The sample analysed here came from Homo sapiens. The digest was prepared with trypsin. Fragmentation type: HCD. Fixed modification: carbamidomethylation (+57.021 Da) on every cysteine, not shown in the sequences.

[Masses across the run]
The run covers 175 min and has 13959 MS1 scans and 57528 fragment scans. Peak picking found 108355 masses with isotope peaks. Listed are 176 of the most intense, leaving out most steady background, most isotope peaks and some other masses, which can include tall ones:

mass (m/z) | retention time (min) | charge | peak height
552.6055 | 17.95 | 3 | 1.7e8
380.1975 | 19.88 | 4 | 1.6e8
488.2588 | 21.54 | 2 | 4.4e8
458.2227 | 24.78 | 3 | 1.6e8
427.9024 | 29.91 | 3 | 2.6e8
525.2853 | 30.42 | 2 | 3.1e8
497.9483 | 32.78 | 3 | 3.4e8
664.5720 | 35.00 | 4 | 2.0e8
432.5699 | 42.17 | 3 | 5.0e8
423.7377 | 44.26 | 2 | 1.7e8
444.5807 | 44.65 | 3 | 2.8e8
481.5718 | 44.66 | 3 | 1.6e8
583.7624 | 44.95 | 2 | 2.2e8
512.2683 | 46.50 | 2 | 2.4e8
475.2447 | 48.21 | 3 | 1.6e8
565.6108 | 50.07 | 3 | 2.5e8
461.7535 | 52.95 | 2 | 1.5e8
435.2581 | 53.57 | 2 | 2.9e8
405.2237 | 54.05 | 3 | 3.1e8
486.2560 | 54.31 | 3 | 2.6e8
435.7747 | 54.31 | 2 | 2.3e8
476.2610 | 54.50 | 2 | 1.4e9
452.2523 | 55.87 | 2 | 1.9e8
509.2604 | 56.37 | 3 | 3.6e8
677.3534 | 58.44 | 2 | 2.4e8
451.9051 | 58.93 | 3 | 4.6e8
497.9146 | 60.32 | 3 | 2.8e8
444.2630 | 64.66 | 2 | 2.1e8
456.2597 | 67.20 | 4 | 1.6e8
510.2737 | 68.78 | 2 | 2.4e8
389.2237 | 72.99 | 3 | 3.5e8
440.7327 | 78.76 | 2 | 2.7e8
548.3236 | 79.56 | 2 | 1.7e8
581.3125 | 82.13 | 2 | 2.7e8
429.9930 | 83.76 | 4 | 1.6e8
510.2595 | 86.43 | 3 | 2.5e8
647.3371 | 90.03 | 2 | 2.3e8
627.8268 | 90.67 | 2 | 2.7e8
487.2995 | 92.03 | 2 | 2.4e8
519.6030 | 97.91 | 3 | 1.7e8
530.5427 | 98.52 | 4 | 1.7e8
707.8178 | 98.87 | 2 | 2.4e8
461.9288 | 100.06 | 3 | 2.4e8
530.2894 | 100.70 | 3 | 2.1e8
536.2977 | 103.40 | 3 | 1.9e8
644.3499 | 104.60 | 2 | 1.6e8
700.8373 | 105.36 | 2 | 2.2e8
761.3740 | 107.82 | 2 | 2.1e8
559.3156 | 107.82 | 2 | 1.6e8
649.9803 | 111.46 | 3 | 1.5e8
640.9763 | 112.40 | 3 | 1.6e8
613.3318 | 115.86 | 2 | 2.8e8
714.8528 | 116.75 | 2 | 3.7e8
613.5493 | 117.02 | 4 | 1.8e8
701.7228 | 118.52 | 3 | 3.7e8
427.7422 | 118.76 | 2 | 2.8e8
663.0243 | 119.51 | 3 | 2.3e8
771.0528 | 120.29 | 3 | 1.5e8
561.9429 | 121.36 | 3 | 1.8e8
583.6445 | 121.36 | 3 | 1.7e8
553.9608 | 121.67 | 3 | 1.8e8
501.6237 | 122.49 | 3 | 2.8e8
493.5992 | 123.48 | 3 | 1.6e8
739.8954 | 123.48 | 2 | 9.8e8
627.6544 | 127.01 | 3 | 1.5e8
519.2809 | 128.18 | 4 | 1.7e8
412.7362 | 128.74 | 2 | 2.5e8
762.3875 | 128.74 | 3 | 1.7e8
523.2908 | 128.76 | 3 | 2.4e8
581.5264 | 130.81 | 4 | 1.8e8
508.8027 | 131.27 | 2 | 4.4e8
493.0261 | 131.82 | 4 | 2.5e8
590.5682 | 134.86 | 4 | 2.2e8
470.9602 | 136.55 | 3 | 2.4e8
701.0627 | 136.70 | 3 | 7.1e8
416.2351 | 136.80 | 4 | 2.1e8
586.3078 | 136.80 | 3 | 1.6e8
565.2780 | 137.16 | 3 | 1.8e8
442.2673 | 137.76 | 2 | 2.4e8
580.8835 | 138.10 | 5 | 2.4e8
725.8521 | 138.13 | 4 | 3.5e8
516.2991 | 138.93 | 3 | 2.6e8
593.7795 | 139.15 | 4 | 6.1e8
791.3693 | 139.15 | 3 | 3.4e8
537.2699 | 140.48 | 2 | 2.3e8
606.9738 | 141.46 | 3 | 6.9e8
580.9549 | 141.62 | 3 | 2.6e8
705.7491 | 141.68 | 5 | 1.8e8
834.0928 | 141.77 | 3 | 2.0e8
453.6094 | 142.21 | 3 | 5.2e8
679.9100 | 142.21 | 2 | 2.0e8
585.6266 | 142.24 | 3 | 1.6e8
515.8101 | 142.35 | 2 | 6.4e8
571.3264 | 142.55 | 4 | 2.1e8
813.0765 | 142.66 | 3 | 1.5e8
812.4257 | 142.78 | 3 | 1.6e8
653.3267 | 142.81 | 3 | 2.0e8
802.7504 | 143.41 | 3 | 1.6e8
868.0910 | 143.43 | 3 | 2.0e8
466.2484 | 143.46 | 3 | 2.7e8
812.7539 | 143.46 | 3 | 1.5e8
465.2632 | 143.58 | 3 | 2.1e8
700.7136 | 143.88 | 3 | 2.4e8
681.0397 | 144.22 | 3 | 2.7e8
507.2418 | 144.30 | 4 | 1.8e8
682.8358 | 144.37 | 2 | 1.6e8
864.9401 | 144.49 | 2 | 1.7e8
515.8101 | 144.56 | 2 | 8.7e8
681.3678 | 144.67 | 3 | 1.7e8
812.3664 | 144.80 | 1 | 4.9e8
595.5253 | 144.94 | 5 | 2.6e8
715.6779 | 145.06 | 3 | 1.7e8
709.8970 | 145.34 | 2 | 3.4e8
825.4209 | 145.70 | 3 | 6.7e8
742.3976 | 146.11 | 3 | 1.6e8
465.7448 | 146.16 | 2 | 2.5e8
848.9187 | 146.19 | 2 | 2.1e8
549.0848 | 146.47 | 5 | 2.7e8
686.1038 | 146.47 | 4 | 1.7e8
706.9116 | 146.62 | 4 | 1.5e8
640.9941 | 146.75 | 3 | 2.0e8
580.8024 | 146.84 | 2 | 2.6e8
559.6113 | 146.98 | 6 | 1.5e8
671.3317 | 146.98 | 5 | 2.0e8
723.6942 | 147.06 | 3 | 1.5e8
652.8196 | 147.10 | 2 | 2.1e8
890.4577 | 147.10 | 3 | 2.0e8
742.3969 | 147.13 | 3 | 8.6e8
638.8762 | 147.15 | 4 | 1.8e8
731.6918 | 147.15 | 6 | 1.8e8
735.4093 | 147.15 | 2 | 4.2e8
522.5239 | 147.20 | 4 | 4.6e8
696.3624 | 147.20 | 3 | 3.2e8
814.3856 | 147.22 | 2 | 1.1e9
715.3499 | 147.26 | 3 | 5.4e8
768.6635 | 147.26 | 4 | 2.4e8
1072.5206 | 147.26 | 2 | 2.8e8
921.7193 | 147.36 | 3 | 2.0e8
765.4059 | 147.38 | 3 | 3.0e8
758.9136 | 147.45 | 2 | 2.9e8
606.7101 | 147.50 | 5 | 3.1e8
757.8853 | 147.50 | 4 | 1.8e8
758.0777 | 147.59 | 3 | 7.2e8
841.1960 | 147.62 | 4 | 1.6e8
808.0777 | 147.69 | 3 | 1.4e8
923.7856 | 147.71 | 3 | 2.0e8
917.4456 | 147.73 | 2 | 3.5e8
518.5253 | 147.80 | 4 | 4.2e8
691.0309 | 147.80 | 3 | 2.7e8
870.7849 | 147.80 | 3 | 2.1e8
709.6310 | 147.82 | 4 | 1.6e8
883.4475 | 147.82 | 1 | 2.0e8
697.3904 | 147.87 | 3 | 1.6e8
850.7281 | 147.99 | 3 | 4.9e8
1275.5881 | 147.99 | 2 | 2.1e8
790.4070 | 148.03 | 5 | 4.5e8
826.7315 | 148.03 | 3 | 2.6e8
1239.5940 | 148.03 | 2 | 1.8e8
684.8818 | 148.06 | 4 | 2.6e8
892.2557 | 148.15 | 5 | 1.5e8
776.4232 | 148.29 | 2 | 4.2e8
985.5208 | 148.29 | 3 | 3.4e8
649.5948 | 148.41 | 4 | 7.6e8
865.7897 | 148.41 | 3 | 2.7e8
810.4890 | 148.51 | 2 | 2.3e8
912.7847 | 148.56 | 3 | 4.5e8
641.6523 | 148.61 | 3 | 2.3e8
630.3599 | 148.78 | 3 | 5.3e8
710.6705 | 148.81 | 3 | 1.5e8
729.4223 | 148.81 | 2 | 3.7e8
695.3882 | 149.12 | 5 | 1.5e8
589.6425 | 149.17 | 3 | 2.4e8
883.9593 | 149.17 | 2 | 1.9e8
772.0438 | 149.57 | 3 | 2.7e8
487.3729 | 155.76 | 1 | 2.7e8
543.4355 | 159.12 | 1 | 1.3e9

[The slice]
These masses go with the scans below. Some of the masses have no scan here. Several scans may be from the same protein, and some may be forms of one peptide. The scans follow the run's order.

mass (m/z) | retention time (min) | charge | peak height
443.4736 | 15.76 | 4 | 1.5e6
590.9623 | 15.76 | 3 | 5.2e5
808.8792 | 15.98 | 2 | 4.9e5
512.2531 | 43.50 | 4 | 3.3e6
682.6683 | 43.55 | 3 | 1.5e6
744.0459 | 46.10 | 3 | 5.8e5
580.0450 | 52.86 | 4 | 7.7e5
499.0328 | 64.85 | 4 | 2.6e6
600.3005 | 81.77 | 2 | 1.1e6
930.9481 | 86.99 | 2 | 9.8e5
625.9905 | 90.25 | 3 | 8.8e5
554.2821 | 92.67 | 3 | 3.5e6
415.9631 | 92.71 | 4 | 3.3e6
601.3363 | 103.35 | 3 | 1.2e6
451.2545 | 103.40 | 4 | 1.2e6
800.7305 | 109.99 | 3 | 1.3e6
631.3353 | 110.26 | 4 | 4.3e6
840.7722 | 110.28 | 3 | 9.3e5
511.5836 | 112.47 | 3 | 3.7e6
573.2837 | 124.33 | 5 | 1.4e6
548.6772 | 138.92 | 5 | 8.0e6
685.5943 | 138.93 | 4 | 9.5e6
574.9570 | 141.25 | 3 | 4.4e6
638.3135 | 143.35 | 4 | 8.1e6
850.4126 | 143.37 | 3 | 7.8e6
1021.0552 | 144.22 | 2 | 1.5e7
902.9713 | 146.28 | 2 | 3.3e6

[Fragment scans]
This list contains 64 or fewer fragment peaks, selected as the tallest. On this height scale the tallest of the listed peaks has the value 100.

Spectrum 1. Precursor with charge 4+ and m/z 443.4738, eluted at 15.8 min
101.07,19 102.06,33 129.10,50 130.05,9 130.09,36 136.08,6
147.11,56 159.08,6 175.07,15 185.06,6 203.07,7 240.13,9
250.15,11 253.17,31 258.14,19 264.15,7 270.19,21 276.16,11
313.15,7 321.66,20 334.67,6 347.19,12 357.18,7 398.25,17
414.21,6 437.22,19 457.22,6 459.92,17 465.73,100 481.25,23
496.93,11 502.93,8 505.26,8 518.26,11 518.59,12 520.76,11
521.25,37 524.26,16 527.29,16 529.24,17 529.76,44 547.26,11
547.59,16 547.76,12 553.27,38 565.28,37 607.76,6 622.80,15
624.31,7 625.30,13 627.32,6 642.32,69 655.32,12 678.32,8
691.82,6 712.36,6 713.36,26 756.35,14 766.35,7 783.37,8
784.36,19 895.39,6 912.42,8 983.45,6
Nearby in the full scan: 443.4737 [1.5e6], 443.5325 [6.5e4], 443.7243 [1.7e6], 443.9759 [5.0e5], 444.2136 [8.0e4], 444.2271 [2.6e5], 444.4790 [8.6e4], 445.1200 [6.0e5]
What each peak is: y1 +K = 147.11; y2 +E = 276.16; y3 +A = 347.19; y5 +SA = 505.26; y8(2+) +PRD = 437.22; y9(2+) +G = 465.73; y10(2+) +Q = 529.76; y11(2+) +A = 565.28; y12(2+) +D = 622.80; y15(3+) +RQE = 553.27; b2 +IR = 270.19; b3 +Q = 398.25; b4 +E = 527.29; b4(2+) = 264.15; b5 +D = 642.32; b5(2+) = 321.66; b6 +A = 713.36; b6(2+) = 357.18; y1-H2O = 129.10; y1-NH3 = 130.09; y2-H2O = 258.14; y9-NH3(2+) = 457.22; y10-H2O(2+) = 520.76; y10-NH3(2+) = 521.25; b2-NH3 = 253.17; b5-H2O = 624.31; b5-NH3 = 625.30; internal SA = 159.08; internal DS-CO = 175.07; internal DS-H2O = 185.06; internal DS = 203.07; internal RQE = 414.21; internal RQED = 529.24; immonium Q = 101.07; immonium E = 102.06
Peptide candidates:
#1 IRQEDAQGPRDSAAEK: 99%
Source protein: Caskin-1 (CASKIN1, Q8WXD9)

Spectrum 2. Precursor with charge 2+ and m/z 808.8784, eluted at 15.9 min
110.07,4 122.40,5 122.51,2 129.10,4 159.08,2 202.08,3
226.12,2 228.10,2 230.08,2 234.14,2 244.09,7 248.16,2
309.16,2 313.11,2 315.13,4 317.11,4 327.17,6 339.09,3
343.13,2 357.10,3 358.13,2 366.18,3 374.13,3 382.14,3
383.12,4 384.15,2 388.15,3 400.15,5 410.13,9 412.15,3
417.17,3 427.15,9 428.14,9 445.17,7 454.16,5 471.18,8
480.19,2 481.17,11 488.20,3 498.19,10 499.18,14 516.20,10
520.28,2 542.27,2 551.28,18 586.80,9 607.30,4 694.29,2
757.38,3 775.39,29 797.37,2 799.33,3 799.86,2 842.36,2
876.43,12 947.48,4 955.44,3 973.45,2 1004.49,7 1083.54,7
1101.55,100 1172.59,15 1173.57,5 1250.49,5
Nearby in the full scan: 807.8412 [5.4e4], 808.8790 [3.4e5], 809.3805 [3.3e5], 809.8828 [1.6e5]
What each peak is: y2 +SK = 234.14; y6 = 520.28; y7 +S = 607.30; y9 +PA = 775.39; y10 +T = 876.43; y11 +A = 947.48; y12 +G = 1004.49; y13 +P = 1101.55; y13(2+) = 551.28; y14 +A = 1172.59; y14(2+) = 586.80; b2 +SN = 202.08; b3 +D = 317.11; b4 +G = 374.13; b5 +A = 445.17; b6 +A = 516.20; b10 = 842.36; y1-H2O = 129.10; y9-H2O = 757.38; y13-H2O = 1083.54; y13-H2O(2+) = 542.27; b4-NH3 = 357.10; b5-H2O = 427.15; b5-NH3 = 428.14; b6-H2O = 498.19; b6-NH3 = 499.18; a5 = 417.17; internal AS = 159.08; internal APG = 226.12; internal ND = 230.08; internal DGA = 244.09; internal DGAA = 315.13; internal PGAT = 327.17; internal NDGA = 358.13
Peptide candidates:
#1 SNDGAAPGATPASGSAASK: 99%
Source protein: Vacuolar protein sorting-associated protein 11 homolog (VPS11, Q9H270)

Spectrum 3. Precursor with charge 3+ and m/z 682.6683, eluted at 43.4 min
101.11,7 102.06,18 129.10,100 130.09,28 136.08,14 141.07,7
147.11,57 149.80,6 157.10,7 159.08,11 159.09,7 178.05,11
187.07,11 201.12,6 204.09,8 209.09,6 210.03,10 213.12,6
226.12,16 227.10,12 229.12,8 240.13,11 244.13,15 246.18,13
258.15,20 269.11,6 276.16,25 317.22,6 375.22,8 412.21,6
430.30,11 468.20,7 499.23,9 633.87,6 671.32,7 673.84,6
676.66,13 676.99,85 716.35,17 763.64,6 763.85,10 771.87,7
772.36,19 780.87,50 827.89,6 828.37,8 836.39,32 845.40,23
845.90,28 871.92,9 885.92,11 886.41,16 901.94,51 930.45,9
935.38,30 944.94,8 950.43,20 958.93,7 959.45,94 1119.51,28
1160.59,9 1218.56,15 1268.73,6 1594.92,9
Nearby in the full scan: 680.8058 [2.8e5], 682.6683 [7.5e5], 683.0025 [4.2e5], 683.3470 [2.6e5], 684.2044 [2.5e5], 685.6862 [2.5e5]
What each peak is: y1 +K = 147.11; y2 +E = 276.16; y3 +V = 375.22; y11(2+) = 716.35; y12(2+) +E = 780.87; y13(2+) +E = 845.40; y14(2+) +L = 901.94; y15(2+) +D = 959.45; b2 +KD = 244.13; b12(2+) = 772.36; b13(2+) +Q = 836.39; b14(2+) +V = 885.92; b15(2+) +E = 950.43; y1-H2O = 129.10; y1-NH3 = 130.09; y2-H2O = 258.15; y12-H2O(2+) = 771.87; b2-H2O = 226.12; b2-NH3 = 227.10; b12-NH3(2+) = 763.85; b13-NH3(2+) = 827.89; a1 = 101.11; parent-H2O(3+) = 676.66; parent-NH3(3+) = 676.99; internal DL-CO = 201.12; internal DL = 229.12; immonium E = 102.06; immonium W = 159.09; y13(2+) 13C = 845.90
Peptide candidates:
#1 KDLEEWNQRQSEQVEK: 99%
Source protein: Clathrin light chain B (CLTB, P09497)

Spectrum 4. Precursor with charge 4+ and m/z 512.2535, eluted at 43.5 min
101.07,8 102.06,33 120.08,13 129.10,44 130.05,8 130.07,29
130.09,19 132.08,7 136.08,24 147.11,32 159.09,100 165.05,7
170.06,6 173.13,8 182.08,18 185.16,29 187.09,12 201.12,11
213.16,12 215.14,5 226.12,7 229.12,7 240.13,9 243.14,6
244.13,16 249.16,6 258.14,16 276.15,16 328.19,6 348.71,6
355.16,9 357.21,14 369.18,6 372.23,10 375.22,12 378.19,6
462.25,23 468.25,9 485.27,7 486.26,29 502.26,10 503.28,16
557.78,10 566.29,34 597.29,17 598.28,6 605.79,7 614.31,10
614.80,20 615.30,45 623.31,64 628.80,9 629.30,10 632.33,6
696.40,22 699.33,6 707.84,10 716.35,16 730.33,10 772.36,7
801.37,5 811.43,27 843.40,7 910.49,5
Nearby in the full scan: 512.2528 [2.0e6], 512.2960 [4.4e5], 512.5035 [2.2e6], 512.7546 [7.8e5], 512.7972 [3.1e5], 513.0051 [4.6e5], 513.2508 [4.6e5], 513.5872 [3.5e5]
Same neutral mass as scan 3, at another charge and at about the same time. The peaks in common include that scan's b2, b12(2+), y1, y2, y3 and y11(2+).
What each peak is: y1 +K = 147.11; y2 +E = 276.15; y3 +V = 375.22; y4 +Q = 503.28; y5 +E = 632.33; y8(2+) +RQS = 502.26; y9(2+) +Q = 566.29; y10(2+) +N = 623.31; y11(2+) +W = 716.35; b2 +KD = 244.13; b3 +L = 357.21; b4 +E = 486.26; b5 +E = 615.30; b11(2+) = 707.84; b12(2+) +E = 772.36; y1-H2O = 129.10; y1-NH3 = 130.09; y2-H2O = 258.14; y4-H2O = 485.27; y9-NH3(2+) = 557.78; y10-NH3(2+) = 614.80; b2-H2O = 226.12; b4-H2O = 468.25; b5-H2O = 597.29; b11-NH3(2+) = 699.33; internal DL-CO = 201.12; internal LE-CO = 215.14; internal DL = 229.12; internal LE = 243.14; immonium Q = 101.07; immonium E = 102.06; immonium W = 159.09
Peptide candidates:
#1 KDLEEWNQRQSEQVEK: 99%
Source protein: Clathrin light chain B (CLTB, P09497)

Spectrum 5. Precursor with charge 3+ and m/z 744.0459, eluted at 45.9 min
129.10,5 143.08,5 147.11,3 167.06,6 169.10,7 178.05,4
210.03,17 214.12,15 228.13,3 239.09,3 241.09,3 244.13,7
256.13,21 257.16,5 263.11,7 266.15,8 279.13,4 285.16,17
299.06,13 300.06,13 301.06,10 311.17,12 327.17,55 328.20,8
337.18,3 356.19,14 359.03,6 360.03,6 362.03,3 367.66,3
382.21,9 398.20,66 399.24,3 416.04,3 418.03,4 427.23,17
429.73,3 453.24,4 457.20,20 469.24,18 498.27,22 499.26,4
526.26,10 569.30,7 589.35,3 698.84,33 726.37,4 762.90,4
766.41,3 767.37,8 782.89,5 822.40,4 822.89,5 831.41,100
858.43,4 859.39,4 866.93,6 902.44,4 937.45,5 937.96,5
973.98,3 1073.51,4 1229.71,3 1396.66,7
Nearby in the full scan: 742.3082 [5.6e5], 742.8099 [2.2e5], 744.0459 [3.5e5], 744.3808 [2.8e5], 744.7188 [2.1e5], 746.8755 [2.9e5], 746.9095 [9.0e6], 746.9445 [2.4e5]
What each peak is: y1 +K = 147.11; y5 = 589.35; y8(2+) +PGD = 429.73; y14 = 1396.66; y14(2+) = 698.84; y16(2+) +PA = 782.89; y17(2+) +P = 831.41; y18(2+) +A = 866.93; y19(2+) +A = 902.44; y20(2+) +A = 937.96; b2 +AA = 143.08; b3 +A = 214.12; b4 +A = 285.16; b5 +A = 356.19; b6 +A = 427.23; b7 +A = 498.27; b8 +A = 569.30; y1-H2O = 129.10; y2-H2O = 257.16; y17-H2O(2+) = 822.40; y17-NH3(2+) = 822.89; a5 = 328.20; a6 = 399.24; internal AP = 169.10; internal ASP = 256.13; internal APP = 266.15; internal AAAP = 311.17
Peptide candidates:
#1 AAAAAAAAPPAPPEGASPGDSARQK: 99%
Source protein: Caskin-1 (CASKIN1, Q8WXD9)

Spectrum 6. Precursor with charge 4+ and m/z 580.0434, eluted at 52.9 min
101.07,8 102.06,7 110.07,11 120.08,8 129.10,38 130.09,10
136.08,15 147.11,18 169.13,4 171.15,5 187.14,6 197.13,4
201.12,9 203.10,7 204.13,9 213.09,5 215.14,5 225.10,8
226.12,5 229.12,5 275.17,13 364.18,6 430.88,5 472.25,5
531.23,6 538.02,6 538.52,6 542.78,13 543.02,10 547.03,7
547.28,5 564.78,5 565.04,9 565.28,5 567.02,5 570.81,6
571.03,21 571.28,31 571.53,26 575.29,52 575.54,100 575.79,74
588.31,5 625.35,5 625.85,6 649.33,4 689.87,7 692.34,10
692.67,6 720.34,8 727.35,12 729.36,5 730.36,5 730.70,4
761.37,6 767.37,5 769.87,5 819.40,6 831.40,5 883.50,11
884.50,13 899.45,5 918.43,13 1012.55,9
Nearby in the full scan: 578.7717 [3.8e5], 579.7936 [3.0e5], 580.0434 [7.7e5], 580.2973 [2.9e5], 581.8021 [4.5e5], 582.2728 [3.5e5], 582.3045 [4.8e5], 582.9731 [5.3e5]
What each peak is: y1 +K = 147.11; y4 +SHC = 531.23; y6 +PV = 727.35; y6(2+) = 364.18; b2 +VE = 229.12; b4 +SR = 472.25; b11(2+) = 625.35; b12(2+) +Q(deam) = 689.87; y1-H2O = 129.10; y1-NH3 = 130.09; a2 = 201.12; parent-H2O(4+) = 575.54; parent-NH3(4+) = 575.79; immonium Q = 101.07; immonium E = 102.06; immonium H = 110.07; b11(2+) 13C = 625.85
Peptide candidates:
#1 VESRDKLPQPVQ(deam)PDPVSHCK: 20%
#2 VESRDKLPQ(deam)PVQPDPVSHCK: 15%
#3 other: 65%
Source protein: Integrin beta-1 (ITGB1, P05556), if the peptide is right

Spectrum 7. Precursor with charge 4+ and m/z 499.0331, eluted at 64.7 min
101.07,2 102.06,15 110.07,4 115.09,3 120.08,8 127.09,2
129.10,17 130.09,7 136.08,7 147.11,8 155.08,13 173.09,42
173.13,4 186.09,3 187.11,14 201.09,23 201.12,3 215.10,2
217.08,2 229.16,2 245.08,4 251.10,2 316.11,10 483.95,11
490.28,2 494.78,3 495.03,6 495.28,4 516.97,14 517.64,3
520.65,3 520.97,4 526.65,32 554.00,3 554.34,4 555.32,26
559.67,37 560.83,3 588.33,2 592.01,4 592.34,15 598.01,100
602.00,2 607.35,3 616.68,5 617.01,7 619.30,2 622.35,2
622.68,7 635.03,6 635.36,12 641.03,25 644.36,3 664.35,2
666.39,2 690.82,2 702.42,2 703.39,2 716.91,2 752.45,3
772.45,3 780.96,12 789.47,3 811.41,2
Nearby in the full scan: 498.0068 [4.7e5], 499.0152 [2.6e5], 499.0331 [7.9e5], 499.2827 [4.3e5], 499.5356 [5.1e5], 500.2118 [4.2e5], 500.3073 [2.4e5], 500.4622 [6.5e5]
What each peak is: y1 +K = 147.11; y5 = 554.34; y14(2+) = 789.47; y14(3+) = 526.65; y15(3+) +V = 559.67; y16(3+) +D = 598.01; y17(3+) +E = 641.03; b2 +AE = 201.09; b3 +D = 316.11; y1-H2O = 129.10; y1-NH3 = 130.09; y2-NH3 = 187.11; y13-NH3(2+) = 752.45; y14-NH3(2+) = 780.96; a2 = 173.09; internal PG-CO = 127.09; internal PG = 155.08; internal DV = 215.10; internal ED-CO = 217.08; internal ED = 245.08; immonium Q = 101.07; immonium E = 102.06
Peptide candidates:
#1 AEDVGTAQRLLQRPRPGK at M+1: 90%
Source protein: Caskin-1 (CASKIN1, Q8WXD9)

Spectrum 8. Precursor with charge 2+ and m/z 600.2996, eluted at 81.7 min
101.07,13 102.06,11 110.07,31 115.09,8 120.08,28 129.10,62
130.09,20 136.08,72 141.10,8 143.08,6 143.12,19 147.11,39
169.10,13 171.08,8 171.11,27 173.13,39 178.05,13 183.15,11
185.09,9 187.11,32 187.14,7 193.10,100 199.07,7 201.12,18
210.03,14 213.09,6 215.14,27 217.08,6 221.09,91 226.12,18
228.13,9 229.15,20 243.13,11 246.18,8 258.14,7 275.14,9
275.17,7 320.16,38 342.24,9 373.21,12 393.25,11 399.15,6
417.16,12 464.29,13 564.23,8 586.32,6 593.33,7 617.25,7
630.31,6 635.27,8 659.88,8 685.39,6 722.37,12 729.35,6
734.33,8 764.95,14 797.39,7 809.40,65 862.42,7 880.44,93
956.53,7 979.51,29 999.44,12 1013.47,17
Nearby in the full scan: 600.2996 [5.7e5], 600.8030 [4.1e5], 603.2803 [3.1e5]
What each peak is: y1 +K = 147.11; y2 +V = 246.18; y3 +F = 393.25; y4 +A = 464.29; y5 +E = 593.33; y6 +E = 722.37; y7 +S = 809.40; y8 +A = 880.44; y9 +V = 979.51; b2 +GY = 221.09; b3 +V = 320.16; y1-H2O = 129.10; y1-NH3 = 130.09; y2-NH3 = 229.15; a2 = 193.10; internal VA-CO = 143.12; internal VA = 171.11; internal SE-H2O = 199.07; internal SE = 217.08; internal VAS = 258.14; internal ASEE = 417.16; immonium E = 102.06; immonium F = 120.08; immonium Y = 136.08
Peptide candidates:
#1 GYVASEEAFVK: 99%
Source protein: Clathrin light chain B (CLTB, P09497)

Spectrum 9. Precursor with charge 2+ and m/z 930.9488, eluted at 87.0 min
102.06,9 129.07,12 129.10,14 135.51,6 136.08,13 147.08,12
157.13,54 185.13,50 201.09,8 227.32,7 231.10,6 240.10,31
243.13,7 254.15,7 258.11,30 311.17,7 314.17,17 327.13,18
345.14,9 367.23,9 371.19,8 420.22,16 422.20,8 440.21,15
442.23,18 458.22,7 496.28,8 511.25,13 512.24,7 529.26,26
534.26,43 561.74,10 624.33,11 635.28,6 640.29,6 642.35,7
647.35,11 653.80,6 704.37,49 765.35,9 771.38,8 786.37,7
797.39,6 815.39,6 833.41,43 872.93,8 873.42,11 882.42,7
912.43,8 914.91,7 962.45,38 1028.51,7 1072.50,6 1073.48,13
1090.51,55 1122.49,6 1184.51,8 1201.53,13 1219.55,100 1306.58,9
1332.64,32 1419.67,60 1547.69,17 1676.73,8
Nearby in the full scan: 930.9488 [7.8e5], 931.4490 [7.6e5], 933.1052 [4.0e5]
What each peak is: y4 = 420.22; y5 +N = 534.26; y6 +L = 647.35; y7 +G = 704.37; y8 +E = 833.41; y9 +E = 962.45; y10 +Q = 1090.51; y11 +E = 1219.55; y12 +I = 1332.64; y13 +S = 1419.67; b2 +AI = 185.13; b3 +E = 314.17; b4 +Q = 442.23; b5 +S = 529.26; b6 +I = 642.35; b7 +E = 771.38; y8-H2O = 815.39; y10-H2O = 1072.50; y10-NH3 = 1073.48; y14-H2O(2+) = 765.35; b5-H2O = 511.25; b6-H2O = 624.33; b8-NH3 = 882.42; a2 = 157.13; internal EQ-H2O = 240.10; internal IE = 243.13; internal EQ = 258.11; internal EQS-H2O = 327.13; internal EQS = 345.14; internal IEQ = 371.19; internal IEQS = 458.22; immonium E = 102.06
Peptide candidates:
#1 AIEQSIEQEEGLNRSSA: 99%
Source protein: Syntaxin-1B (STX1B, P61266)

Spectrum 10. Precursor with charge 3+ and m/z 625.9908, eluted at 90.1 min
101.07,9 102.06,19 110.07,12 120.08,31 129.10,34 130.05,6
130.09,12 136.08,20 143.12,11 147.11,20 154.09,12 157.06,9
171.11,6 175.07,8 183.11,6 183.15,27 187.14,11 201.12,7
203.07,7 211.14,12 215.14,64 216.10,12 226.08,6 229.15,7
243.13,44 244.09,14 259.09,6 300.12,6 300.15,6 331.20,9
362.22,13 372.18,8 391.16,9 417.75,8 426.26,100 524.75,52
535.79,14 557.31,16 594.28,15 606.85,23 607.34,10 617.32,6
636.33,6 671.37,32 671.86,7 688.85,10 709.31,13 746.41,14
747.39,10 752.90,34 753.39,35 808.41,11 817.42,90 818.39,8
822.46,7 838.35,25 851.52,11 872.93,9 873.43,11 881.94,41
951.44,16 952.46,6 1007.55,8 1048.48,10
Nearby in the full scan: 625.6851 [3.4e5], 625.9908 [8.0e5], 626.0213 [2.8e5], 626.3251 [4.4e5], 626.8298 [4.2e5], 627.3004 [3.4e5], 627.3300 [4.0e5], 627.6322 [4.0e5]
What each peak is: y1 +K = 147.11; y7 = 851.52; y7(2+) = 426.26; y9(2+) +FD = 557.31; y10(2+) +V = 606.85; y11(2+) +E = 671.37; y12(2+) +Y = 752.90; y13(2+) +E = 817.42; y14(2+) +E = 881.94; b2 +IE = 243.13; b3 +E = 372.18; y1-H2O = 129.10; y1-NH3 = 130.09; y7-NH3(2+) = 417.75; y13-H2O(2+) = 808.41; y14-H2O(2+) = 872.93; y14-NH3(2+) = 873.43; a2 = 215.14; internal EE = 259.09; immonium E = 102.06; immonium F = 120.08; immonium Y = 136.08
Peptide candidates:
#1 IEEYEVFDPTRPRPK: 99%
Source protein: Adenylate kinase isoenzyme 5 (AK5, Q9Y6K8)

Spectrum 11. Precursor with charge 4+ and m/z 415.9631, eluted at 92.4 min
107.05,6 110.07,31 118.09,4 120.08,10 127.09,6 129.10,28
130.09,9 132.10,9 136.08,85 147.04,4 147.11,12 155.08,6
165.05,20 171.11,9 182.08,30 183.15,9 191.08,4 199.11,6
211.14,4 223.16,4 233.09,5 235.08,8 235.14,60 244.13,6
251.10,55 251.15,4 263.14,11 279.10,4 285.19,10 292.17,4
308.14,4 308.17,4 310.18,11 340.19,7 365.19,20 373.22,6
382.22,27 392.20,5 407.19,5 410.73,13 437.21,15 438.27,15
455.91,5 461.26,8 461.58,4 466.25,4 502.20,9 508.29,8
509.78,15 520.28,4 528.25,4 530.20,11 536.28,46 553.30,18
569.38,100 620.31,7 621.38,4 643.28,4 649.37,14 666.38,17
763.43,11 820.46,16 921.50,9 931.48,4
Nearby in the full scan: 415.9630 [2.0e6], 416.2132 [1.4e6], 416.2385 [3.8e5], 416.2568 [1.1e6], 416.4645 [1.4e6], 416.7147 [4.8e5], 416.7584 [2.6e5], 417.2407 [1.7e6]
What each peak is: y1 +K = 147.11; y2 +Y = 310.18; y3 +K = 438.27; y4 +D = 553.30; y5 +L = 666.38; y6 +P = 763.43; y6(2+) = 382.22; y7 +G = 820.46; y7(2+) = 410.73; y8 +T = 921.50; y8(2+) = 461.26; y9(2+) +P = 509.78; y9(3+) = 340.19; y12(3+) +NHL = 461.58; b2 +DY = 279.10; b4 +NH = 530.20; b5 +L = 643.28; y1-H2O = 129.10; y1-NH3 = 130.09; y2-H2O = 292.17; y6-H2O(2+) = 373.22; a2 = 251.10; a4 = 502.20; internal GP-CO = 127.09; internal GP = 155.08; internal PT-CO = 171.11; internal LP-CO = 183.15; internal PT = 199.11; internal LP = 211.14; internal HL-CO = 223.16; internal DK = 244.13; internal HL = 251.15; internal NHL = 365.19; internal DKY = 407.19; internal LDKY = 520.28; internal YNHL = 528.25; immonium H = 110.07; immonium Y = 136.08
Peptide candidates:
#1 DYNHLPTGPLDKYK: 99%
Source protein: ATP synthase subunit s, mitochondrial (DMAC2L, Q99766)

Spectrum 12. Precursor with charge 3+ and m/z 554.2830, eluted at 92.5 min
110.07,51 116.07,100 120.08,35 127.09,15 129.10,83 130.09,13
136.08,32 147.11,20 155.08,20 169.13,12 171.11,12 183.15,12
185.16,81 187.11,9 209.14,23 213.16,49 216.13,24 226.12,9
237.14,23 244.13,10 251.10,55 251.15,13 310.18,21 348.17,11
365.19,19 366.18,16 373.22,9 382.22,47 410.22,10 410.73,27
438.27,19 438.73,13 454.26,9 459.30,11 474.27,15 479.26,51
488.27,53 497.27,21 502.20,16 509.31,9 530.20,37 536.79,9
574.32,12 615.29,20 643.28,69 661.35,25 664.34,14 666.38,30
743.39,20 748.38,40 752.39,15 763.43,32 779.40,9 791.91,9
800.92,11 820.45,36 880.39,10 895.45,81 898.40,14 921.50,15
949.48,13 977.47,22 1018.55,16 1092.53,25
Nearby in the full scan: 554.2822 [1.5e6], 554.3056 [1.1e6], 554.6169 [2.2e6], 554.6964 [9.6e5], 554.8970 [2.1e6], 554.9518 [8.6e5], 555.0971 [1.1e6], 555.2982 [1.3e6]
The same neutral mass as scan 11, in a different charge state and at about the same time. Recurring here: that scan's y2, y3, y5, y6, y6(2+), y7, y7(2+) and y8.
What each peak is: y1 +K = 147.11; y2 +Y = 310.18; y3 +K = 438.27; y5 +LD = 666.38; y6 +P = 763.43; y6(2+) = 382.22; y7 +G = 820.45; y7(2+) = 410.73; y8 +T = 921.50; y9 +P = 1018.55; b4 = 530.20; b5 +L = 643.28; b8 +PTG = 898.40; y1-H2O = 129.10; y1-NH3 = 130.09; y6-H2O(2+) = 373.22; b8-H2O = 880.39; a2 = 251.10; a4 = 502.20; a5 = 615.29; internal NHL = 365.19; internal PLDK = 454.26; immonium H = 110.07; immonium Y = 136.08
Peptide candidates:
#1 DYNHLPTGPLDKYK: 99%
Source protein: ATP synthase subunit s, mitochondrial (DMAC2L, Q99766)

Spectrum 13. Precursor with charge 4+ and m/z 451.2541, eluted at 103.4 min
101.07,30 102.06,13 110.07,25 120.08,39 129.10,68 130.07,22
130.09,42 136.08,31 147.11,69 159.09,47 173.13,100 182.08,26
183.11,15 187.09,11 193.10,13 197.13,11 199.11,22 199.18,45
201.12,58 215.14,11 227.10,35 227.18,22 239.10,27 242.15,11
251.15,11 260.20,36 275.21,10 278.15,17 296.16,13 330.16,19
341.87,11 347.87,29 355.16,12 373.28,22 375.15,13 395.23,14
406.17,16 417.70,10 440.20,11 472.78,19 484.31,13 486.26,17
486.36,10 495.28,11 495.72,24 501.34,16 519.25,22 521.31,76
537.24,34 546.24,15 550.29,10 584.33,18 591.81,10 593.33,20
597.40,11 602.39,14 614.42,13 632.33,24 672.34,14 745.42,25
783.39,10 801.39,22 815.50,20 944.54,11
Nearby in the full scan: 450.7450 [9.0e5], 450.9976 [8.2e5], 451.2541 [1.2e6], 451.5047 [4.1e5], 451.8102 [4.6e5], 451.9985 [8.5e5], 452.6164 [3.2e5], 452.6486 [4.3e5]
What each peak is: y1 +K = 147.11; y2 +L = 260.20; y3 +L = 373.28; y4 +Q = 501.34; y5 +T = 602.39; b2 +IL = 227.18; b4 +MH = 495.28; b5 +H = 632.33; b6 +I = 745.42; b8(2+) +PE = 486.26; b9(2+) +Q = 550.29; y1-H2O = 129.10; y1-NH3 = 130.09; y4-NH3 = 484.31; b10-H2O(2+) = 591.81; a2 = 199.18; internal PEQ = 355.16; internal MHH = 406.17; internal LMHH = 519.25; immonium Q = 101.07; immonium E = 102.06; immonium H = 110.07
Peptide candidates:
#1 ILMHHIPEQTTQLLK: 99%
Source protein: Vacuolar protein sorting-associated protein 11 homolog (VPS11, Q9H270)

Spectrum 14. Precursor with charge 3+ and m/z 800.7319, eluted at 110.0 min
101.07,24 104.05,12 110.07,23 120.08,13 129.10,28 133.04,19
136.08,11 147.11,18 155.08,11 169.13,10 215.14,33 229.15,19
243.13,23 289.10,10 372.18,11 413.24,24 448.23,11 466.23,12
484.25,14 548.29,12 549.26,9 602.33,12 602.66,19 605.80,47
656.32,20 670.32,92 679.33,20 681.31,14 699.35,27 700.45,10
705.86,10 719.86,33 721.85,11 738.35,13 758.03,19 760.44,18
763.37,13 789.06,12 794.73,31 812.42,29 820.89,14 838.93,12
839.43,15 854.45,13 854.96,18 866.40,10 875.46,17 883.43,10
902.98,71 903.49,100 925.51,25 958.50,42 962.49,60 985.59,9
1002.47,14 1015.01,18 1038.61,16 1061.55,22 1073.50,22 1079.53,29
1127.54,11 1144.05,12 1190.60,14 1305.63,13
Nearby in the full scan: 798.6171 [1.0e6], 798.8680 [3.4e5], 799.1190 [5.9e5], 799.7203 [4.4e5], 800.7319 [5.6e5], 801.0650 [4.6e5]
What each peak is: y1 +K = 147.11; y6 = 760.44; y7 +D = 875.46; y8 +S = 962.49; y9 +V = 1061.55; y10 +E = 1190.60; y11 +D = 1305.63; y12(2+) +H = 721.85; y17(2+) = 1015.01; y18(2+) +E = 1079.53; y19(2+) +E = 1144.05; b2 +LE = 243.13; b3 +E = 372.18; b8 = 958.50; b9(2+) +H = 548.29; b10(2+) +D = 605.80; b11(2+) +E = 670.32; b12(2+) +V = 719.86; b13(2+) +S = 763.37; b14(2+) +D = 820.89; b19(2+) = 1127.54; y1-H2O = 129.10; a2 = 215.14; parent-H2O(3+) = 794.73; immonium M = 104.05; immonium H = 110.07
Peptide candidates:
#1 LEELSRVMHDEVSDTENIRK: 99%
Source protein: Ras-specific guanine nucleotide-releasing factor 2 (RASGRF2, O14827)

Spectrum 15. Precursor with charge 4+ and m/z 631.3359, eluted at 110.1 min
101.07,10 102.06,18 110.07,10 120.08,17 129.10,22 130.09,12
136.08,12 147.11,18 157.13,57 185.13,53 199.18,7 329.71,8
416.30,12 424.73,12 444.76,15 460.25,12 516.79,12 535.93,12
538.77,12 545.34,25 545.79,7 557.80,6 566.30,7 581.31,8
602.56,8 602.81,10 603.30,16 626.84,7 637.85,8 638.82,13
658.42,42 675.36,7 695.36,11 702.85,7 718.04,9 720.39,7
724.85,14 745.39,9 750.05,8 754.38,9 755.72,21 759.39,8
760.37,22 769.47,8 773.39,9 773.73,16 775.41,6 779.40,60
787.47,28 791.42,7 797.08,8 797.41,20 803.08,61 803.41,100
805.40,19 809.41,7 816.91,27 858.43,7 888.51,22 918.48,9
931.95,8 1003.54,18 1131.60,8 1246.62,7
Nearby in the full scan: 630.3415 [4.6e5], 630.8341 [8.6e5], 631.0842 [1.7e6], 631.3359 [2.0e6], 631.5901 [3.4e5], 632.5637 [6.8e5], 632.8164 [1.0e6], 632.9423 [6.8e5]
What each peak is: y1 +K = 147.11; y3 +RL = 416.30; y4 +E = 545.34; y5 +I = 658.42; y5(2+) = 329.71; y6 +E = 787.47; y7 +T = 888.51; y7(2+) = 444.76; y8 +D = 1003.54; y9 +Q = 1131.60; y9(2+) = 566.30; y10 +D = 1246.62; y18(3+) = 755.72; y19(3+) +A = 779.40; y20(3+) +A = 803.08; y20(4+) = 602.56; b2 +IA = 185.13; b9(2+) = 516.79; b11(2+) +LE = 637.85; b12(2+) +D = 695.36; b13(2+) +Q = 759.39; b14(2+) +D = 816.91; b16(2+) +TE = 931.95; b19(3+) +IER = 754.38; y1-H2O = 129.10; y1-NH3 = 130.09; y9-NH3(2+) = 557.80; b15-H2O(2+) = 858.43; a2 = 157.13; immonium Q = 101.07; immonium E = 102.06; immonium H = 110.07; y20(4+) 13C = 602.81; y20(3+) 13C = 803.41
Peptide candidates:
#1 IAANQLRHQLEDQDTEIERLK at M+2: 99%
Source protein: Ras-specific guanine nucleotide-releasing factor 2 (RASGRF2, O14827)

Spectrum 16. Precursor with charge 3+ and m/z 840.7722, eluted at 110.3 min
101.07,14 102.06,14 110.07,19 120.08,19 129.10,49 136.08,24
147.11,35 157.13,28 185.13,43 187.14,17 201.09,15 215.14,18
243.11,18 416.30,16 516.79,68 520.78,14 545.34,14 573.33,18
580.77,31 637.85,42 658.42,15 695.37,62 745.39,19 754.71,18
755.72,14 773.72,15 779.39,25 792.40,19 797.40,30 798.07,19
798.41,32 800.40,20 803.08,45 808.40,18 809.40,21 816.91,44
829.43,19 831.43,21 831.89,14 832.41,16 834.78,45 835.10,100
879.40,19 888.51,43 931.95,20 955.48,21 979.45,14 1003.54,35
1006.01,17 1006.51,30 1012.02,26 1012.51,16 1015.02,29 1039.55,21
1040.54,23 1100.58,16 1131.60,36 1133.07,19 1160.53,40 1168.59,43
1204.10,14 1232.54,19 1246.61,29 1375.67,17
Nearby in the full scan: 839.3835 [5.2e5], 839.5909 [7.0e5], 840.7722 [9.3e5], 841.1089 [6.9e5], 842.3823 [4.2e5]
What each peak is: y1 +K = 147.11; y3 +RL = 416.30; y4 +E = 545.34; y5 +I = 658.42; y7 +TE = 888.51; y8 +D = 1003.54; y9 +Q = 1131.60; y10 +D = 1246.61; y11 +E = 1375.67; y15(2+) = 955.48; y16(2+) +L = 1012.02; y18(2+) +NQ = 1133.07; y18(3+) = 755.72; y19(2+) +A = 1168.59; y20(2+) +A = 1204.10; y20(3+) = 803.08; b2 +IA = 185.13; b9(2+) = 516.79; b10(2+) +L = 573.33; b11(2+) +E = 637.85; b12(2+) +D = 695.37; b14(2+) +QD = 816.91; b16(2+) +TE = 931.95; y1-H2O = 129.10; y13-NH3(2+) = 800.40; b14-NH3(2+) = 808.40; a2 = 157.13; parent-H2O(3+) = 834.78; parent-NH3(3+) = 835.10; internal NQ = 243.11; immonium Q = 101.07; immonium E = 102.06; immonium H = 110.07
Peptide candidates:
#1 IAANQLRHQLEDQDTEIERLK: 99%
Source protein: Ras-specific guanine nucleotide-releasing factor 2 (RASGRF2, O14827)

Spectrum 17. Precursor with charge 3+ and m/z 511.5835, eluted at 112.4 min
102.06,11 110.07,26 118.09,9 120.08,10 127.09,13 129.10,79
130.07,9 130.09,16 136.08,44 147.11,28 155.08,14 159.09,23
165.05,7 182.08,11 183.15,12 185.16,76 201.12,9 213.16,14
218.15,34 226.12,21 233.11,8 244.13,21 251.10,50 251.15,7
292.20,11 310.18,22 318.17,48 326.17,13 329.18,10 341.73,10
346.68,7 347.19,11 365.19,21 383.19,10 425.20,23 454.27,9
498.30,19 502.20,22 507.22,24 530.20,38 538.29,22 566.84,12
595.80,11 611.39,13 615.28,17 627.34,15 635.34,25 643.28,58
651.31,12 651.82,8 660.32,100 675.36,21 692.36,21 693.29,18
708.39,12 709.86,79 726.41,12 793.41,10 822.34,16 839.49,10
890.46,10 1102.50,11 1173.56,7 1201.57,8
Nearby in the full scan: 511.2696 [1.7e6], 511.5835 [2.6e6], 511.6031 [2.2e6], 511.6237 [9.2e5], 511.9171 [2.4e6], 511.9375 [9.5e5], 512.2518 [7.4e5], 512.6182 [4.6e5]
Against scan 11, this peptide measures about 128.09 Da lighter. Shared peaks include scan 11's b4 and b5. Shifted by that mass: that scan's y2 to 182.08 (y1 here), y3 to 310.18 (y2 here), y4 to 425.20 (y3 here), y5 to 538.29 (y4 here), y6 to 635.34 (y5 here).
What each peak is: y1 +Y = 182.08; y2 +K = 310.18; y3 +D = 425.20; y4 +L = 538.29; y5 +P = 635.34; y5(2+) = 318.17; y6 +G = 692.36; y6(2+) = 346.68; y7 +T = 793.41; y8 +P = 890.46; b4 = 530.20; b5 +L = 643.28; a2 = 251.10; a4 = 502.20; a5 = 615.28; internal PLD = 326.17; internal NHL = 365.19; internal GPLD = 383.19; internal PLDK = 454.27; immonium H = 110.07; immonium Y = 136.08
Peptide candidates:
#1 DYNHLPTGPLDKY: 99%
Source protein: ATP synthase subunit s, mitochondrial (DMAC2L, Q99766)

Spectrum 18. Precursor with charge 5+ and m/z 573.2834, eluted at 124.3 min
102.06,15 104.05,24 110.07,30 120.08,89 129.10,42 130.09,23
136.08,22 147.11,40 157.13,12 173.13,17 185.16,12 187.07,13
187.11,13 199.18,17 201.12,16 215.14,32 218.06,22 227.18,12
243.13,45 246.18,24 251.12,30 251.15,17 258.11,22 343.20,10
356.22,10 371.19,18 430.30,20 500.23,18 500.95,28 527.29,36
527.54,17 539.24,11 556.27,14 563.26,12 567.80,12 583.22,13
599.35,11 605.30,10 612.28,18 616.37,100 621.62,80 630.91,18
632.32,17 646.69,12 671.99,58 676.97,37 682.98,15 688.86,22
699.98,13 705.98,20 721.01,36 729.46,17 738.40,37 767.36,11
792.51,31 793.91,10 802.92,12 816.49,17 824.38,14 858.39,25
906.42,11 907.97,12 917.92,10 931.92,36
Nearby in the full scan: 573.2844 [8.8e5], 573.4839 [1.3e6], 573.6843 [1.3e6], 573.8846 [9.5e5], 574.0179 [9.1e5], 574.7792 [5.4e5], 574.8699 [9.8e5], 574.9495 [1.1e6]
What each peak is: y1 +K = 147.11; y2 +V = 246.18; y4 +AI = 430.30; y6 +GE = 616.37; y7 +L = 729.46; y8 +S = 816.49; b2 +GC = 218.06; b5 +IHD = 583.22; b15(2+) = 858.39; b16(2+) +F = 931.92; b16(3+) = 621.62; b18(3+) +PS = 682.98; y1-H2O = 129.10; y1-NH3 = 130.09; y7-H2O(2+) = 356.22; internal GEA = 258.11; internal LGEA = 371.19; immonium E = 102.06; immonium H = 110.07; immonium F = 120.08; immonium Y = 136.08
Peptide candidates:
#1 GCIHDNRTGNDRVGYFPSSLGEAIVK: 90%
Source protein: Caskin-1 (CASKIN1, Q8WXD9)

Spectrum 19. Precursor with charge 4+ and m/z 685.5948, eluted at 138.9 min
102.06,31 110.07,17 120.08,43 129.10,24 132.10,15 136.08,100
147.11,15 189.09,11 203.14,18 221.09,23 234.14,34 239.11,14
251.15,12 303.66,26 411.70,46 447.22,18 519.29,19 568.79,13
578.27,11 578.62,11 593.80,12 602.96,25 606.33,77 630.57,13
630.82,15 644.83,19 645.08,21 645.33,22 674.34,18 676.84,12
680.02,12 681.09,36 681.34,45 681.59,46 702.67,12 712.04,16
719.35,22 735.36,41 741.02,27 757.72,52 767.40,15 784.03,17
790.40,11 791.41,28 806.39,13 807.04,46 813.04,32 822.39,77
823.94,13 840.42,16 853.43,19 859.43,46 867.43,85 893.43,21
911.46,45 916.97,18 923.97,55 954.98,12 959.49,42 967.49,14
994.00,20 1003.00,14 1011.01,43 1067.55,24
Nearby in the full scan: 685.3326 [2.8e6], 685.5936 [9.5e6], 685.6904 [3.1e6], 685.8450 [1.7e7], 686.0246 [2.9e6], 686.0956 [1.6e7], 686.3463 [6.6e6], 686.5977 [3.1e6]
What each peak is: y1 +K = 147.11; y2 +S = 234.14; y4 +ER = 519.29; y5(2+) +S = 303.66; y6 +E = 735.36; y7 +S = 822.39; y7(2+) = 411.70; y8 +A = 893.43; y8(2+) = 447.22; y13(2+) = 767.40; y14(2+) +L = 823.94; y16(2+) +GE = 916.97; y17(2+) +T = 967.49; y17(3+) = 645.33; y18(2+) +S = 1011.01; y18(3+) = 674.34; y19(3+) +L = 712.04; y20(3+) +H = 757.72; y21(3+) +T = 791.41; y21(4+) = 593.80; y22(3+) +F = 840.42; y22(4+) = 630.57; y23(3+) +G = 859.43; y23(4+) = 644.83; b2 +YG = 221.09; b6 = 719.35; b7 +S = 806.39; b15(2+) = 867.43; b15(3+) = 578.62; b16(2+) +L = 923.97; b17(2+) +A = 959.49; b18(2+) +S = 1003.00; y1-H2O = 129.10; b18-H2O(2+) = 994.00; parent-H2O(4+) = 681.09; parent-NH3(4+) = 681.34; internal ST = 189.09; internal TH = 239.11; internal HL = 251.15; immonium E = 102.06; immonium H = 110.07; immonium F = 120.08; immonium Y = 136.08; y22(4+) 13C = 630.82; y23(4+) 13C = 645.08; parent-NH3(4+) 13C = 681.59
Peptide candidates:
#1 YGFTHLSTGELLREELASESERSK: 99%
Source protein: Adenylate kinase isoenzyme 5 (AK5, Q9Y6K8)

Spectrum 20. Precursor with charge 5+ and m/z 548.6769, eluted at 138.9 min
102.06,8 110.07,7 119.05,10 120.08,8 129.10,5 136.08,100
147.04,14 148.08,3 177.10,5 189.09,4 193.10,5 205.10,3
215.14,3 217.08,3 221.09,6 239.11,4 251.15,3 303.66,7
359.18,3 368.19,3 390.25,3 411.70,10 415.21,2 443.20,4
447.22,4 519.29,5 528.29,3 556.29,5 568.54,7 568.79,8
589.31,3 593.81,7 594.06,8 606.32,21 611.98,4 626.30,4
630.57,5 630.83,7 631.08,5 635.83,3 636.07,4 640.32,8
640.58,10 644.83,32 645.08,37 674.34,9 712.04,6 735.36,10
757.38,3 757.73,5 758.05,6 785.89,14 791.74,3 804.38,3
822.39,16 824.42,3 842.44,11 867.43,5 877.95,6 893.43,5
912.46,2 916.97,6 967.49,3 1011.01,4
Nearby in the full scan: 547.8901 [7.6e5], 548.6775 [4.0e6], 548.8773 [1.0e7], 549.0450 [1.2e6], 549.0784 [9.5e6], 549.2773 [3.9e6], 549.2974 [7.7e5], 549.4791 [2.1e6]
The same neutral mass as scan 19, in a different charge state and at about the same time. Recurring here: that scan's y8, y8(2+), y16(2+), y17(2+), y18(2+), y18(3+), y19(3+) and y20(3+).
What each peak is: y3 +RSK = 390.25; y4 +E = 519.29; y5 +S = 606.32; y5(2+) = 303.66; y6 +E = 735.36; y6(2+) = 368.19; y7 +S = 822.39; y7(2+) = 411.70; y8 +A = 893.43; y8(2+) = 447.22; y16(2+) = 916.97; y17(2+) +T = 967.49; y18(2+) +S = 1011.01; y18(3+) = 674.34; y19(3+) +L = 712.04; y20(3+) +H = 757.73; b2 +YG = 221.09; b15(2+) = 867.43; y1-H2O = 129.10; y6-H2O(2+) = 359.18; y7-H2O = 804.38; a2 = 193.10; internal GF-CO = 177.10; internal ST = 189.09; internal GF = 205.10; internal SE = 217.08; internal TH = 239.11; internal HL = 251.15; internal GFTH = 443.20; immonium E = 102.06; immonium H = 110.07; immonium F = 120.08; immonium Y = 136.08
Peptide candidates:
#1 YGFTHLSTGELLREELASESERSK: 99%
Source protein: Adenylate kinase isoenzyme 5 (AK5, Q9Y6K8)

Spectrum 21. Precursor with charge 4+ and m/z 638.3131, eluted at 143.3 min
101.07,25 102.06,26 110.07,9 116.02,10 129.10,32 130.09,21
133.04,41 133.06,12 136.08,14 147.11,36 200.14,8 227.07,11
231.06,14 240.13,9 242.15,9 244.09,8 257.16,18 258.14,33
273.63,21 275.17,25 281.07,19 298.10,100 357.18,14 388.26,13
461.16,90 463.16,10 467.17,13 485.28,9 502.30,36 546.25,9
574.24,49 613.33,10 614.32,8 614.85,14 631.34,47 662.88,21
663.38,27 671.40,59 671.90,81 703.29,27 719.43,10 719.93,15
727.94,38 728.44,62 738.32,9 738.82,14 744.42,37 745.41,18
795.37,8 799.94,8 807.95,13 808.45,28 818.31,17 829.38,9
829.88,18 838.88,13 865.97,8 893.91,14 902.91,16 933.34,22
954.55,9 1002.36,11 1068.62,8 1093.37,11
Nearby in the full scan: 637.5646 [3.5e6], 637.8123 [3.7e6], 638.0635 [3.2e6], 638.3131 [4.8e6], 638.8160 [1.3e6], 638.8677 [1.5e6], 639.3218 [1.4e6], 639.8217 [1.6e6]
What each peak is: y1 +K = 147.11; y2 +Q = 275.17; y3 +L = 388.26; y4 +N = 502.30; y5 +E = 631.34; y6 +L = 744.42; y10(2+) = 614.85; y11(2+) +L = 671.40; y12(2+) +L = 727.94; y13(2+) +C = 807.95; b2 +CH = 298.10; b3 +Y = 461.16; b4 +I = 574.24; b5 +E = 703.29; b6 +D = 818.31; b7 +D = 933.34; b7(2+) = 467.17; b8 +C = 1093.37; b11(2+) +LLR = 738.32; y1-H2O = 129.10; y1-NH3 = 130.09; y2-H2O = 257.16; y2-NH3 = 258.14; y4-NH3 = 485.28; y5-H2O = 613.33; y11-NH3(2+) = 662.88; y12-NH3(2+) = 719.43; b13-H2O(2+) = 829.38; a1 = 133.04; a4 = 546.25; internal DD = 231.06; internal QL = 242.15; internal EN = 244.09; internal LEN = 357.18; immonium Q = 101.07; immonium E = 102.06; immonium H = 110.07; immonium Y = 136.08; y11-NH3(2+) 13C = 663.38; y11(2+) 13C = 671.90; y12-NH3(2+) 13C = 719.93; y12(2+) 13C = 728.44; b11(2+) 13C = 738.82; y13(2+) 13C = 808.45; b13-H2O(2+) 13C = 829.88
Peptide candidates:
#1 CHYIEDDCLLRLSQLENLQK at M+3: 99%
Source protein: ATP synthase subunit s, mitochondrial (DMAC2L, Q99766)

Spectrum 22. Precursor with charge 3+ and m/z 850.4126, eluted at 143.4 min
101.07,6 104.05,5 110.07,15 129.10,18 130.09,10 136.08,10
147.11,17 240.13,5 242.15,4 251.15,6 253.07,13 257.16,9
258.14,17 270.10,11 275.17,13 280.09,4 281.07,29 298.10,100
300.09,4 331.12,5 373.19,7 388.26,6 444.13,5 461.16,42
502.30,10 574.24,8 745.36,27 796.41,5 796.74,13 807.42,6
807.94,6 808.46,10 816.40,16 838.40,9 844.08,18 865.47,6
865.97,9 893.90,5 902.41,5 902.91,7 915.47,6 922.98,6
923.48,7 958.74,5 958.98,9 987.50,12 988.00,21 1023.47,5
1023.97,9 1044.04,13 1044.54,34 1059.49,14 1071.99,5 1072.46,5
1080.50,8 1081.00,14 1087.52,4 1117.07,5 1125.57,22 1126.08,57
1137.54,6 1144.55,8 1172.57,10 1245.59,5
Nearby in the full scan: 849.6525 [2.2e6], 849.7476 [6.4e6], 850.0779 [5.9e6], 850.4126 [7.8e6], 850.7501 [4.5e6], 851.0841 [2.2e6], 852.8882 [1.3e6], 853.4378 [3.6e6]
What each peak is: y1 +K = 147.11; y2 +Q = 275.17; y3 +L = 388.26; y4 +N = 502.30; y14(2+) = 865.47; y15(2+) +D = 922.98; y16(2+) +E = 987.50; y17(2+) +I = 1044.04; y18(2+) +Y = 1125.57; y19(3+) +H = 796.41; b2 +CH = 298.10; b3 +Y = 461.16; b4 +I = 574.24; b14(2+) = 902.41; b16(2+) +LE = 1023.47; b17(2+) +N = 1080.50; y1-H2O = 129.10; y1-NH3 = 130.09; y2-H2O = 257.16; y2-NH3 = 258.14; y18-NH3(2+) = 1117.07; b2-H2O = 280.09; b14-NH3(2+) = 893.90; b17-NH3(2+) = 1071.99; a2 = 270.10; parent-NH3(3+) = 844.08; internal QL = 242.15; immonium Q = 101.07; immonium H = 110.07; immonium Y = 136.08; y19(3+) 13C = 796.74; b14(2+) 13C = 902.91; y15(2+) 13C = 923.48; y16(2+) 13C = 988.00; b16(2+) 13C = 1023.97; y17(2+) 13C = 1044.54; b17(2+) 13C = 1081.00; y18(2+) 13C = 1126.08
Peptide candidates:
#1 CHYIEDDCLLRLSQLENLQK at M+2: 90%
Source protein: ATP synthase subunit s, mitochondrial (DMAC2L, Q99766)

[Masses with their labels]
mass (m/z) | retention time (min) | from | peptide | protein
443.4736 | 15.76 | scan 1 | IRQEDAQGPRDSAAEK | CASKIN1
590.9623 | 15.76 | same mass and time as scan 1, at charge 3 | IRQEDAQGPRDSAAEK | CASKIN1
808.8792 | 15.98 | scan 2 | SNDGAAPGATPASGSAASK | VPS11
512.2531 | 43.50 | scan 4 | KDLEEWNQRQSEQVEK | CLTB
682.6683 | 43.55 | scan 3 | KDLEEWNQRQSEQVEK | CLTB
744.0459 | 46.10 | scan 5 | AAAAAAAAPPAPPEGASPGDSARQK | CASKIN1
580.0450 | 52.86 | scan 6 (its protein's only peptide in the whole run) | VESRDKLPQPVQ(deam)PDPVSHCK (only a guess) | ITGB1, if the peptide is right (rests on one peptide)
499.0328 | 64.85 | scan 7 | AEDVGTAQRLLQRPRPGK at M+1 | CASKIN1
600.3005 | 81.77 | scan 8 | GYVASEEAFVK | CLTB
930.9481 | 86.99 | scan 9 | AIEQSIEQEEGLNRSSA | STX1B
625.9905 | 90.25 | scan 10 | IEEYEVFDPTRPRPK | AK5
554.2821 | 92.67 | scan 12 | DYNHLPTGPLDKYK | DMAC2L
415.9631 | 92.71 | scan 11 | DYNHLPTGPLDKYK | DMAC2L
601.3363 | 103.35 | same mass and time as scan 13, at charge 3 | ILMHHIPEQTTQLLK | VPS11
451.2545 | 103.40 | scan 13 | ILMHHIPEQTTQLLK | VPS11
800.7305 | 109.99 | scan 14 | LEELSRVMHDEVSDTENIRK | RASGRF2
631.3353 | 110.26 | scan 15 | IAANQLRHQLEDQDTEIERLK at M+2 | RASGRF2
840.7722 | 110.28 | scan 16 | IAANQLRHQLEDQDTEIERLK | RASGRF2
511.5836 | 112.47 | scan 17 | DYNHLPTGPLDKY | DMAC2L
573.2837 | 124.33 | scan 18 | GCIHDNRTGNDRVGYFPSSLGEAIVK | CASKIN1
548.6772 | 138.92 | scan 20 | YGFTHLSTGELLREELASESERSK | AK5
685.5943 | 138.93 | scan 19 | YGFTHLSTGELLREELASESERSK | AK5
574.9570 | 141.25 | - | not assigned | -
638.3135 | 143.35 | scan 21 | CHYIEDDCLLRLSQLENLQK at M+3 | DMAC2L
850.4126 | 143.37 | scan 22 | CHYIEDDCLLRLSQLENLQK at M+2 | DMAC2L
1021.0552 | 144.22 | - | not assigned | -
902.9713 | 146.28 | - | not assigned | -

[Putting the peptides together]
- Scans 1, 5, 7 and 18: 4 peptides of Caskin-1 (CASKIN1, Q8WXD9). These scans cover residues 13-30, 322-347, 1348-1372 and 1391-1406 of its 1431 residues.
- Scans 2 and 13: 2 peptides of Vacuolar protein sorting-associated protein 11 homolog (VPS11, Q9H270). These scans cover residues 23-41 and 551-565 of its 941 residues.
- Scans 3, 4 and 8: 2 peptides of Clathrin light chain B (CLTB, P09497). These scans cover residues 134-149 and 171-181 of its 229 residues.
- Scans 10, 19 and 20: 2 peptides of Adenylate kinase isoenzyme 5 (AK5, Q9Y6K8). These scans cover residues 119-133 and 400-423 of its 562 residues.
- Scans 11, 12, 17, 21 and 22: 3 peptides of ATP synthase subunit s, mitochondrial (DMAC2L, Q99766). These scans cover residues 73-86 and 119-138 of its 200 residues.
- Scans 14, 15 and 16: 2 peptides of Ras-specific guanine nucleotide-releasing factor 2 (RASGRF2, O14827). These scans cover residues 159-179 and 419-438 of its 1237 residues.